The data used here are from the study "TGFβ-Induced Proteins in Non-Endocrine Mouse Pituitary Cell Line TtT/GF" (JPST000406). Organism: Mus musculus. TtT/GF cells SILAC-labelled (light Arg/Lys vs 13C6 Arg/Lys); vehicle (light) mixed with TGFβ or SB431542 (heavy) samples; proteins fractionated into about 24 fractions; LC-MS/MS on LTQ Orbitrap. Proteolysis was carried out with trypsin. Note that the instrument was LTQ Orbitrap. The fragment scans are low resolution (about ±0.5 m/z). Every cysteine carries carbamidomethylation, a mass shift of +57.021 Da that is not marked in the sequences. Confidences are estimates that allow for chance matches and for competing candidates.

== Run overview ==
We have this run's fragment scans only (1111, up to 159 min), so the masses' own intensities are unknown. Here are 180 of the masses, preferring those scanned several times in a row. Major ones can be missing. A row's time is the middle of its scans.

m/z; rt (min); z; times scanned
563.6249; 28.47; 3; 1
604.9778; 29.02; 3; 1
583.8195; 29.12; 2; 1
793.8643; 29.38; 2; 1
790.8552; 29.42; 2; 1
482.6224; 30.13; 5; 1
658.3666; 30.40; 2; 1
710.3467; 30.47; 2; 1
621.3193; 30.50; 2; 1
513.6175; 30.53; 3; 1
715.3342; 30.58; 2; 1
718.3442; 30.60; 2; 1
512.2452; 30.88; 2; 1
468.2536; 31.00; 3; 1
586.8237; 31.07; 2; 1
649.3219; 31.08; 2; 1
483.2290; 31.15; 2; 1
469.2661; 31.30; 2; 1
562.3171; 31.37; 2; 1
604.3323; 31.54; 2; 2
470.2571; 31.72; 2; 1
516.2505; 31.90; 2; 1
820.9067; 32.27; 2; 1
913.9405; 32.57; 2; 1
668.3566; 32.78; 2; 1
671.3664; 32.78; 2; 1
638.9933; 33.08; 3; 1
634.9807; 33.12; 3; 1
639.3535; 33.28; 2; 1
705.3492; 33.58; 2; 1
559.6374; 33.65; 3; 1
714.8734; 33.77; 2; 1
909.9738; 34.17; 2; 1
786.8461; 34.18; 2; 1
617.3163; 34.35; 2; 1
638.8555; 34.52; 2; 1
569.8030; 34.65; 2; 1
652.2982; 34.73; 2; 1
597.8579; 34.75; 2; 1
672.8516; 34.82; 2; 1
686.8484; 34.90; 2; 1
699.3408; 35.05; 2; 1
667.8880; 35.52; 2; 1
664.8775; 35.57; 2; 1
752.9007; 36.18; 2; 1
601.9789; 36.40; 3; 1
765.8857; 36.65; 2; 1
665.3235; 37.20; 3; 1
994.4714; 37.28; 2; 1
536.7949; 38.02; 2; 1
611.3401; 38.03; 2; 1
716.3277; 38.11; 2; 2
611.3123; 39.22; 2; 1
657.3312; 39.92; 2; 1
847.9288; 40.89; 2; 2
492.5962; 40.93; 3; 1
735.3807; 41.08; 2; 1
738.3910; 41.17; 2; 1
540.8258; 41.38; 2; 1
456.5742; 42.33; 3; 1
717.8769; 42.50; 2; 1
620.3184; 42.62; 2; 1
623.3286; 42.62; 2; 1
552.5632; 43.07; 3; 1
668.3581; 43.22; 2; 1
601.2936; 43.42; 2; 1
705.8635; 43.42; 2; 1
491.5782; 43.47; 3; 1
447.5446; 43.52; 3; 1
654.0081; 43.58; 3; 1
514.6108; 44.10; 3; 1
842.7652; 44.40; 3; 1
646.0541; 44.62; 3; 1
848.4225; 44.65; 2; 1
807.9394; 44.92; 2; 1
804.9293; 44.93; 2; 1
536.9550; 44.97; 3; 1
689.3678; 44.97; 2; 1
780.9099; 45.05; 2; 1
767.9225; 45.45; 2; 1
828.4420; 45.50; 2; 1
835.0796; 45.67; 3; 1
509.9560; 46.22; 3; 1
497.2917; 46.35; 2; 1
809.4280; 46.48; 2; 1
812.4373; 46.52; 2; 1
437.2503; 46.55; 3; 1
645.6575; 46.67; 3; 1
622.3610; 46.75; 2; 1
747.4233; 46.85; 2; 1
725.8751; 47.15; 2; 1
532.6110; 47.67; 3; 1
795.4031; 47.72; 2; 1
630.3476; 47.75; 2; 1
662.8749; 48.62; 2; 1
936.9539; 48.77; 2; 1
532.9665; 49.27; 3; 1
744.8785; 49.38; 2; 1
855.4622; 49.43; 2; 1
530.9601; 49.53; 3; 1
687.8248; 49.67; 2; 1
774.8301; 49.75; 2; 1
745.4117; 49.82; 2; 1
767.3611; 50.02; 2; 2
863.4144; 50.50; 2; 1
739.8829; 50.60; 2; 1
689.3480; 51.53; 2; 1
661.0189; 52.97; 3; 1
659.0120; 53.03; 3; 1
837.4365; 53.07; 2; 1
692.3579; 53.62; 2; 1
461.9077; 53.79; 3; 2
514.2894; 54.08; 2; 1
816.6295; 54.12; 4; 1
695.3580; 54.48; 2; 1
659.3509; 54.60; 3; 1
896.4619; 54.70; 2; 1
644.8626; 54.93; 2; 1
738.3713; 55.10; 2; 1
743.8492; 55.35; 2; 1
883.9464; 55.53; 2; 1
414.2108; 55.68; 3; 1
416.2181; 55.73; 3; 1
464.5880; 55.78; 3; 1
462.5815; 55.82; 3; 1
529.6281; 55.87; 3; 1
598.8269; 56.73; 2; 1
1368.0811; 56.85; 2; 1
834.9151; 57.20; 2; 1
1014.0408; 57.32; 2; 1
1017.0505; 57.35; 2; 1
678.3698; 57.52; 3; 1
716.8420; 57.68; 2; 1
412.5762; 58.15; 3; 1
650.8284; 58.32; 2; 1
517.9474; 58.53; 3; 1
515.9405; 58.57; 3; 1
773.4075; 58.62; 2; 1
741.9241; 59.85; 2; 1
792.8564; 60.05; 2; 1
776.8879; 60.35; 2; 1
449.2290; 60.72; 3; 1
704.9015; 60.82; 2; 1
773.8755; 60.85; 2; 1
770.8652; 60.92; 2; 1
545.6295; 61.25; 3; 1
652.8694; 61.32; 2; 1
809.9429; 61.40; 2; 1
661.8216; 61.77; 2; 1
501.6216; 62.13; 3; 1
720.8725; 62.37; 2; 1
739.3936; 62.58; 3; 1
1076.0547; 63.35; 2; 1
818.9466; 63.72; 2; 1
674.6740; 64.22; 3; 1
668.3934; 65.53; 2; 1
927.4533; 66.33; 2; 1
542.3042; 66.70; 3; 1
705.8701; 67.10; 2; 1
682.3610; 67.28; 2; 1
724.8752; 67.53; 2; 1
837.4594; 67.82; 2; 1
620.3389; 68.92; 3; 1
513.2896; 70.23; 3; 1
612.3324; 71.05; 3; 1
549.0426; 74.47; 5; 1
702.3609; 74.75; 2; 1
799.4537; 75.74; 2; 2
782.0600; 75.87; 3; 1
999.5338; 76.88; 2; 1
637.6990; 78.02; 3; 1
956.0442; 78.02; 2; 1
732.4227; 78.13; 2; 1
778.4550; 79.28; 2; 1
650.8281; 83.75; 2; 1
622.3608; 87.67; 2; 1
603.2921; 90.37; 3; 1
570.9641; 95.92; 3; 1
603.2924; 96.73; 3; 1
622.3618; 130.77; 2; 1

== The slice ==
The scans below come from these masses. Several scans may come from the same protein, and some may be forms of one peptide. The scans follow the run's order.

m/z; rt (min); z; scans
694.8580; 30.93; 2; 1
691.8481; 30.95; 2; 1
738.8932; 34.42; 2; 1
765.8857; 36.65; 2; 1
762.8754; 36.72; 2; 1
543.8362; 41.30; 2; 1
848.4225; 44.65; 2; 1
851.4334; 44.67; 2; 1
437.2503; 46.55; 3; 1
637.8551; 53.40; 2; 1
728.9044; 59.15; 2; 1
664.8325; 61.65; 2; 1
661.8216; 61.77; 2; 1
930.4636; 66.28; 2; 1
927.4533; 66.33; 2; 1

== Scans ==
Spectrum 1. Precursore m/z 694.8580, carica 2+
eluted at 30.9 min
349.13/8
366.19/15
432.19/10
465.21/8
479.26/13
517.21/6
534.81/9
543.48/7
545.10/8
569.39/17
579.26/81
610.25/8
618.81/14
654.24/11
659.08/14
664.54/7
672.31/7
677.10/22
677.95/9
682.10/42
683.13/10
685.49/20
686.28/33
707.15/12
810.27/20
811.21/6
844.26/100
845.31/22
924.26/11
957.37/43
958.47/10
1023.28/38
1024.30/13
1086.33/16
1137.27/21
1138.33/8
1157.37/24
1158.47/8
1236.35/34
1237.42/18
Marked peaks:
y3-NH3 349.13
y3 366.19
b4 432.19
y4 465.21
y8^2 479.26
a5 517.21
y9-H2O^2 534.81
y9^2 543.48
b5 545.10
y5 579.26
b11^2 618.81
y11^2 659.08
b6 682.10
b6 isotope 683.13
p-H2O^2 685.49
y6 707.15
b7 810.27
b7 isotope 811.21
y7 844.26
y7 isotope 845.31
b8 924.26
y8 957.37
y8 isotope 958.47
b9 1023.28
b9 isotope 1024.30
y9 1086.33
b10 1137.27
b10 isotope 1138.33
y10 1157.37
y10 isotope 1158.47
b11 1236.35
b11 isotope 1237.42
Proposed peptide: ACAELHQNVNVK(+6) - almost certain
Protein: Vacuolar protein sorting-associated protein 35 (Vps35, Q9EQH3)

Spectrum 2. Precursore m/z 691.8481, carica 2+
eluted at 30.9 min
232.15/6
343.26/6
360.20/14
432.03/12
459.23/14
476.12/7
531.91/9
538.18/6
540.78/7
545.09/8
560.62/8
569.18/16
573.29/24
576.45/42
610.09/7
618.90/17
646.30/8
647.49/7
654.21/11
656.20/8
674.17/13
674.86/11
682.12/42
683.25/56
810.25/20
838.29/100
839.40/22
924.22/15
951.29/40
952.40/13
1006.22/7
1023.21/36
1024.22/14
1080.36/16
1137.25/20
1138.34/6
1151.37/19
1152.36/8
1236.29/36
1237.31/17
Against scan 1, this peptide measures about 6.02 Da lighter. Recurring here: scan 1's b5, b6, b7, b8, b9, b10, b11 and b11^2. Moved by the same mass: that scan's y3 to 360.20, y4 to 459.23, y5 to 573.29, y7 to 838.29, y8 to 951.29.
Marked peaks:
b2 232.15
y3 360.20
b4 432.03
y4 459.23
y8^2 476.12
y9-H2O^2 531.91
y9^2 540.78
b5 545.09
b10^2 569.18
y5 573.29
y10^2 576.45
b11^2 618.90
a6 654.21
y11^2 656.20
b6 682.12
b7 810.25
y7 838.29
y7 isotope 839.40
b8 924.22
y8 951.29
y8 isotope 952.40
b9-NH3 1006.22
b9 1023.21
b9 isotope 1024.22
y9 1080.36
b10 1137.25
b10 isotope 1138.34
y10 1151.37
y10 isotope 1152.36
b11 1236.29
b11 isotope 1237.31
Proposed peptide: ACAELHQNVNVK - almost certain
Protein: Vacuolar protein sorting-associated protein 35 (Vps35, Q9EQH3)

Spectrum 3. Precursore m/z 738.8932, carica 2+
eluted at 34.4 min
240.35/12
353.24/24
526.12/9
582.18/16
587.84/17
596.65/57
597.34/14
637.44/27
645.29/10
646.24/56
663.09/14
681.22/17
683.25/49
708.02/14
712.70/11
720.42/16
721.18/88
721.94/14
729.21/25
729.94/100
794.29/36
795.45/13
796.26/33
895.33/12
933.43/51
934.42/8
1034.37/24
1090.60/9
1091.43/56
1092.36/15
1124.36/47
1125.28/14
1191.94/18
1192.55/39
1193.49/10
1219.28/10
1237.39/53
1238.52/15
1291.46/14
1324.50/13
Marked peaks:
y3 353.24
b6-H2O 526.12
y5 582.18
y11-H2O^2 587.84
y11^2 596.65
y12-H2O^2 637.44
y12^2 646.24
b7-H2O or b13^2 663.09
b7 681.22
y6 683.25
p-H2O^2 729.94
b8 794.29
b8 isotope 795.45
y7 796.26
b9 895.33
y8 933.43
y8 isotope 934.42
y9 1034.37
y10 1091.43
y10 isotope 1092.36
b11 1124.36
b11 isotope 1125.28
y11 1192.55
y11 isotope 1193.49
b12 1237.39
b12 isotope 1238.52
y12 1291.46
b13 1324.50
Proposed peptide: GQVTGTHLTNDISK(+6) - almost certain
Protein: Sterol-4-alpha-carboxylate 3-dehydrogenase, decarboxylating (Nsdhl, Q9R1J0)

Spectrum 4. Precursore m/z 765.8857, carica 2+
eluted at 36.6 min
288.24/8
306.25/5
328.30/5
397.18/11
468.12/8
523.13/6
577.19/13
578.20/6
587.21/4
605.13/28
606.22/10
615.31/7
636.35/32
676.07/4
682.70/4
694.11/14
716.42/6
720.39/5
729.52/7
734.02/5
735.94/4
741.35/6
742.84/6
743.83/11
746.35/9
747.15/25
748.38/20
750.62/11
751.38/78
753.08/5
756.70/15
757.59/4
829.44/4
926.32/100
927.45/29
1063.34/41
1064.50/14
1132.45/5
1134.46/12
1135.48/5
Marked peaks:
y2 328.30
b3 397.18
b4 468.12
a5 577.19
b5-H2O 587.21
b5 605.13
b5 isotope 606.22
y5 615.31
y11^2 636.35
y12^2 716.42
p-H2O^2 756.70
y7 829.44
y8 926.32
y8 isotope 927.45
y9 1063.34
y9 isotope 1064.50
b10 1132.45
y10 1134.46
y10 isotope 1135.48
Proposed peptide: VCHAHPTLSEAFR(+6) - almost certain
Protein: Dihydrolipoyl dehydrogenase, mitochondrial (Dld, O08749)

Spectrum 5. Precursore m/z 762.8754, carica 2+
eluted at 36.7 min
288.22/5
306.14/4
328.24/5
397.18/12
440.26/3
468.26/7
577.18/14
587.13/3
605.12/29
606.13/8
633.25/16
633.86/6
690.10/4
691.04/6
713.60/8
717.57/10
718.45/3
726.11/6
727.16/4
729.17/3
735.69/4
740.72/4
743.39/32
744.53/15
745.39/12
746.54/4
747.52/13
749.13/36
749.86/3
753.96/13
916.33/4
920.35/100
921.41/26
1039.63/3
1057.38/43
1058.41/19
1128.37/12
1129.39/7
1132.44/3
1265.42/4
Against scan 4, this peptide measures about 6.02 Da lighter. Recurring here: that scan's b3, b4, b5 and b10. Moved by the same mass, divided by the ion's charge: that scan's y8 to 920.35, y9 to 1057.38, y10 to 1128.37, y11^2 to 633.25.
Marked peaks:
b3 397.18
a4 440.26
b4 468.26
a5 577.18
b5-H2O 587.13
b5 605.12
b5 isotope 606.13
y11^2 633.25
p-H2O^2 753.96
b8 916.33
y8 920.35
y8 isotope 921.41
y9 1057.38
y9 isotope 1058.41
y10 1128.37
y10 isotope 1129.39
b10 1132.44
y11 1265.42
Proposed peptide: VCHAHPTLSEAFR - almost certain
Protein: Dihydrolipoyl dehydrogenase, mitochondrial (Dld, O08749)

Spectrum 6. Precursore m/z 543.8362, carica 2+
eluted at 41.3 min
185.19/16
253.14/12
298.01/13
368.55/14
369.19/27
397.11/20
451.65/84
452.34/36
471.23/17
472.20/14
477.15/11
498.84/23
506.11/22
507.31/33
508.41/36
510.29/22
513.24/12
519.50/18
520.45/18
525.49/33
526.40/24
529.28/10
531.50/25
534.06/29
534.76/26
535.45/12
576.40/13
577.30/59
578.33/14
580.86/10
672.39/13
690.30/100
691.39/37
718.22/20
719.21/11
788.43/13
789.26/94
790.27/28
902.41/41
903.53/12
Marked peaks:
b2 185.19
b3 298.01
y3 or a4 369.19
b4 397.11
y8^2 451.65
y4 506.11
y9^2 508.41
b5 510.29
p-H2O^2 534.76
y5 577.30
y5 isotope 578.33
y6 690.30
y6 isotope 691.39
b7 718.22
b7 isotope 719.21
y7 789.26
y7 isotope 790.27
y8 902.41
y8 isotope 903.53
Proposed peptide: ALIVLAHSEK(+6) - almost certain
Protein: NAD(P)H dehydrogenase [quinone] 1 (Nqo1, Q64669)

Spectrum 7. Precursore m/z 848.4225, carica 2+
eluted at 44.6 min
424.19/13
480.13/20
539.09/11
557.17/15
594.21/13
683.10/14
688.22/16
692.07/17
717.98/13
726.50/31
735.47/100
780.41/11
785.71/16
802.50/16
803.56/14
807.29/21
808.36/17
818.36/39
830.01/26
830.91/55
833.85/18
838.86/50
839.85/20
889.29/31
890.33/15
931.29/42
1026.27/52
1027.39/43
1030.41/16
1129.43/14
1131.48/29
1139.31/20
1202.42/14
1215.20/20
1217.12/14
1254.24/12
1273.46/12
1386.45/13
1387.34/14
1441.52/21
Marked peaks:
b4-H2O or y3 424.19
b5-H2O 539.09
b5 557.17
y5 688.22
y12^2 735.47
b7 807.29
y7 889.29
y7 isotope 890.33
y8 1026.27
y8 isotope 1027.39
y9 1139.31
b12 1386.45
b12 isotope 1387.34
Proposed peptide: LISQDIHSNTYNYK - almost certain
Protein: 60S ribosomal export protein NMD3 (Nmd3, Q99L48)

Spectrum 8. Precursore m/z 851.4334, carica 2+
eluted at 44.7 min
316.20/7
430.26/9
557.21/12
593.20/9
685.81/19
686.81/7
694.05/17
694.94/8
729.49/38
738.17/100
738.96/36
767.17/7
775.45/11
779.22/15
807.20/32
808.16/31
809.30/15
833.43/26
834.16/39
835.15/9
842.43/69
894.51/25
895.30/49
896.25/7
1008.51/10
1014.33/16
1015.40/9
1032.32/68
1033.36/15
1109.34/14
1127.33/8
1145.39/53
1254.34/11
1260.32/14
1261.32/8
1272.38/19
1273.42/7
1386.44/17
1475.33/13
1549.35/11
Against scan 7, the neutral mass is about 6.02 Da heavier. The peaks in common include that scan's b5, b7 and b12. Shifted by that mass, divided by the ion's charge: scan 7's y5 to 694.05, y7 to 895.30, y8 to 1032.32, y9 to 1145.39, y12^2 to 738.17.
Marked peaks:
y2 316.20
y3 430.26
b5 557.21
y4 593.20
y11-H2O^2 685.81
y5 694.05
y5 isotope 694.94
y12^2 738.17
b13^2 775.45
a7 779.22
b7 807.20
p-H2O^2 842.43
y7 895.30
y7 isotope 896.25
b9 1008.51
y8-H2O 1014.33
y8-H2O isotope 1015.40
y8 1032.32
y8 isotope 1033.36
b10 1109.34
y9-H2O 1127.33
y9 1145.39
b11-H2O 1254.34
y10 1260.32
y10 isotope 1261.32
b11 1272.38
b11 isotope 1273.42
b12 1386.44
y12 1475.33
b13 1549.35
Proposed peptide: LISQDIHSNTYNYK(+6) - almost certain
Protein: 60S ribosomal export protein NMD3 (Nmd3, Q99L48)

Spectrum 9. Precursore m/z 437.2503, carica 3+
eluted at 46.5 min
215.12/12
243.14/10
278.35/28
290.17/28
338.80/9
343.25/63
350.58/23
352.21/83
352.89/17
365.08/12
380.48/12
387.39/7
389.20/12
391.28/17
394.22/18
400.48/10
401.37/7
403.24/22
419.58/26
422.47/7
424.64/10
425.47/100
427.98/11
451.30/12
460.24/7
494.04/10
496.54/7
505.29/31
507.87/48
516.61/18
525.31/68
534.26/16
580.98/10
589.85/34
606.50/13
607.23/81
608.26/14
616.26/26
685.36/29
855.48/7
Marked peaks:
a2 215.12
b2 243.14
y2 278.35
y6^2 352.21
b7^2 352.89
y3 391.28
b8^2 403.24
b9-H2O^2 451.30
b9^2 460.24
y4 505.29
b10-H2O^2 507.87
y10^2 534.26
y5 606.50
b6 607.23
b6 isotope 608.26
y8-H2O 855.48
Proposed peptide: LEGHGLPTNLPR(+6) - almost certain
Protein: EH domain-containing protein 2 (Ehd2, Q8BH64)

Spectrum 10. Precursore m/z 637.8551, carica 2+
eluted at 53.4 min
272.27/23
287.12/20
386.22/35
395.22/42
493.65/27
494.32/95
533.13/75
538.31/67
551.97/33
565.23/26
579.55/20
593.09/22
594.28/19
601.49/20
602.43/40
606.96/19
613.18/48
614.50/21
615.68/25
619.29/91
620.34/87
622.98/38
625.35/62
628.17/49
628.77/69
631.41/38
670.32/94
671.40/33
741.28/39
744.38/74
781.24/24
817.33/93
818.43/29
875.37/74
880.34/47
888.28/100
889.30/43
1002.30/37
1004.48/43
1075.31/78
Marked peaks:
y3 395.22
y8-H2O^2 493.65
y4 494.32
y9^2 538.31
y10^2 602.43
p-H2O^2 628.77
y5 631.41
y6 744.38
b7 781.24
y7 875.37
b8 880.34
y8 1004.48
Proposed peptide: AQAEMLHVLTR(+6) - almost certain
Protein: Sphingomyelin phosphodiesterase 2 (Smpd2, O70572)

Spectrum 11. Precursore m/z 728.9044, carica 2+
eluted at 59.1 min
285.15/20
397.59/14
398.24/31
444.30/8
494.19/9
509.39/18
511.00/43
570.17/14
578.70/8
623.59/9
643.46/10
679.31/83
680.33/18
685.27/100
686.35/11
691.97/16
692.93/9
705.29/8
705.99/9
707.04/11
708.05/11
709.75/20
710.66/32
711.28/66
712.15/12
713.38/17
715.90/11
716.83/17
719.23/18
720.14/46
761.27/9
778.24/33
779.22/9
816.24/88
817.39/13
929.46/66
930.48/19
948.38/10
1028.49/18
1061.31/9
Marked peaks:
y10^2 578.70
y11^2 643.46
y6 679.31
y6 isotope 680.33
p-H2O^2 720.14
b7-NH3 761.27
b7 778.24
b7 isotope 779.22
y7 816.24
y7 isotope 817.39
y8 929.46
y8 isotope 930.48
b9 948.38
y9 1028.49
Proposed peptide: GNEQVLHGLLNTR(+6) - almost certain
Protein: Nesprin-2 (Syne2, Q6ZWQ0)

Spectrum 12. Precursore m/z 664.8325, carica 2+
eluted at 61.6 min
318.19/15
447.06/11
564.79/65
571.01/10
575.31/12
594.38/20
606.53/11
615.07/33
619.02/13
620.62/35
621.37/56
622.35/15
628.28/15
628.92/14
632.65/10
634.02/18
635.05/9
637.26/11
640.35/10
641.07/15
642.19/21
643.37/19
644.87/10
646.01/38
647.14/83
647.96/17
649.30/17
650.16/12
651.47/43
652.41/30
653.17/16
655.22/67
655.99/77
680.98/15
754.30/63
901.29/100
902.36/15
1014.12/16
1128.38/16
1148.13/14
Marked peaks:
y2 318.19
y3 447.06
y8^2 564.79
b5 575.31
y4 594.38
y9^2 615.07
p-H2O^2 655.99
y5 754.30
y6 901.29
y6 isotope 902.36
y8 1128.38
Proposed peptide: VTNLFCFEHR(+6) - almost certain
Protein: Zinc finger protein-like 1 (Zfpl1, Q9DB43)

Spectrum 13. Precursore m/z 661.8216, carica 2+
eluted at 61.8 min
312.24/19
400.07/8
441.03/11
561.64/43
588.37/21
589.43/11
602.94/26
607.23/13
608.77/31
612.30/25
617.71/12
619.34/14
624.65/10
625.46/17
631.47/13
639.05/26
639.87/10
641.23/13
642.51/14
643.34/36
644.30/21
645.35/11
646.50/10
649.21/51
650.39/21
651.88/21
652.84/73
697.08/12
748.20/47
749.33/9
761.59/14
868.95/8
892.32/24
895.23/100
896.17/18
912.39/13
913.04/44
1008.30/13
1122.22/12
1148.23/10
Relative to scan 12, the neutral mass is about 6.02 Da lighter. Moved by the same mass: that scan's y2 to 312.24, y3 to 441.03, y4 to 588.37, y5 to 748.20, y6 to 895.23.
Marked peaks:
y2 312.24
a4 400.07
y3 441.03
y8^2 561.64
y4 588.37
y9^2 612.30
p-H2O^2 652.84
y5 748.20
y5 isotope 749.33
y6 895.23
y6 isotope 896.17
y7 1008.30
y8 1122.22
b9 1148.23
Proposed peptide: VTNLFCFEHR - almost certain
Protein: Zinc finger protein-like 1 (Zfpl1, Q9DB43)

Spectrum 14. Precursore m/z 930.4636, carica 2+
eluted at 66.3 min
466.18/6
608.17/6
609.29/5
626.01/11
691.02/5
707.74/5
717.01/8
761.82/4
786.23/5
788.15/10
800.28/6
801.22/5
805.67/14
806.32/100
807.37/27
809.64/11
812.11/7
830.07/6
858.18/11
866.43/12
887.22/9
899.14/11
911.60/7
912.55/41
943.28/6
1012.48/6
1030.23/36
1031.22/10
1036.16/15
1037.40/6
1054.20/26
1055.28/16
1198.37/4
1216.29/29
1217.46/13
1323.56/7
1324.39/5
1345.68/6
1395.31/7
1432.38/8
Marked peaks:
y4 466.18
y6 608.17
b6-H2O 626.01
y7-H2O 691.02
y13-H2O^2 707.74
y8-H2O 788.15
y8 806.32
y8 isotope 807.37
y14^2 809.64
b7-H2O 812.11
b7 830.07
y15^2 866.43
b8-H2O 899.14
y9 943.28
y10-H2O 1012.48
y10 1030.23
y10 isotope 1031.22
b9-H2O 1036.16
b9 1054.20
b9 isotope 1055.28
y11-H2O 1198.37
y11 1216.29
y11 isotope 1217.46
b12 1323.56
b12 isotope 1324.39
y13 1432.38
Proposed peptide: AGIWSEWSHPTAASTPR(+6) - almost certain
Protein: Cytokine receptor-like factor 1 (Crlf1, Q9JM58)

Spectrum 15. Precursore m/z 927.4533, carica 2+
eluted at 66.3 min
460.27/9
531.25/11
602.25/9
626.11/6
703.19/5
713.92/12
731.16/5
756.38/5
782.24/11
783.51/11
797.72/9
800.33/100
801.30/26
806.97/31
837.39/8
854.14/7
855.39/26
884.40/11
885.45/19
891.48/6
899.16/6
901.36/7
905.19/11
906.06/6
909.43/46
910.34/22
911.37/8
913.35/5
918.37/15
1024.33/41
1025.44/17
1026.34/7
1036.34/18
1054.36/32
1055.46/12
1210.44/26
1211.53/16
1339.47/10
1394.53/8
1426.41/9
Relative to scan 14, this peptide measures about 6.02 Da lighter. Recurring here: scan 14's b9. Shifted by that mass: that scan's y4 to 460.27, y6 to 602.25, y8 to 800.33, y10 to 1024.33, y11 to 1210.44.
Marked peaks:
y4 460.27
y5 531.25
y6 602.25
b6-H2O 626.11
y7 703.19
y13^2 713.92
y8-H2O 782.24
y8 800.33
y8 isotope 801.30
y14^2 806.97
b8-H2O 899.16
p-H2O^2 918.37
y10 1024.33
y10 isotope 1025.44
b9-H2O 1036.34
b9 1054.36
b9 isotope 1055.46
y11 1210.44
y11 isotope 1211.53
y12 1339.47
b13 1394.53
y13 1426.41
Proposed peptide: AGIWSEWSHPTAASTPR - almost certain
Protein: Cytokine receptor-like factor 1 (Crlf1, Q9JM58)

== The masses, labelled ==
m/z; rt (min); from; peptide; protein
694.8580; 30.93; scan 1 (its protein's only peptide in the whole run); ACAELHQNVNVK(+6); Vps35 (rests on one peptide)
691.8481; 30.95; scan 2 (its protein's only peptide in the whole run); ACAELHQNVNVK; Vps35 (rests on one peptide)
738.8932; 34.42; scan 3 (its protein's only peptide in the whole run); GQVTGTHLTNDISK(+6); Nsdhl (rests on one peptide)
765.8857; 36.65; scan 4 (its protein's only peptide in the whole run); VCHAHPTLSEAFR(+6); Dld (rests on one peptide)
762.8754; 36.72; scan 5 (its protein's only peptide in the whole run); VCHAHPTLSEAFR; Dld (rests on one peptide)
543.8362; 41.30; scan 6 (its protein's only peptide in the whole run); ALIVLAHSEK(+6); Nqo1 (rests on one peptide)
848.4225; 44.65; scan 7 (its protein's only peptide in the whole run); LISQDIHSNTYNYK; Nmd3 (rests on one peptide)
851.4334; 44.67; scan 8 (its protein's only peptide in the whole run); LISQDIHSNTYNYK(+6); Nmd3 (rests on one peptide)
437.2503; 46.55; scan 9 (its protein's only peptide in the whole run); LEGHGLPTNLPR(+6); Ehd2 (rests on one peptide)
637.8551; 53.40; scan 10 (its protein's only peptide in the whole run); AQAEMLHVLTR(+6); Smpd2 (rests on one peptide)
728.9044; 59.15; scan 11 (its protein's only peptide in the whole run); GNEQVLHGLLNTR(+6); Syne2 (rests on one peptide)
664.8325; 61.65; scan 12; VTNLFCFEHR(+6); Zfpl1
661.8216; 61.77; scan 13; VTNLFCFEHR; Zfpl1
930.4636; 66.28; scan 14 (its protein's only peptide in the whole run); AGIWSEWSHPTAASTPR(+6); Crlf1 (rests on one peptide)
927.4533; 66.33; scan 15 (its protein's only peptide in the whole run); AGIWSEWSHPTAASTPR; Crlf1 (rests on one peptide)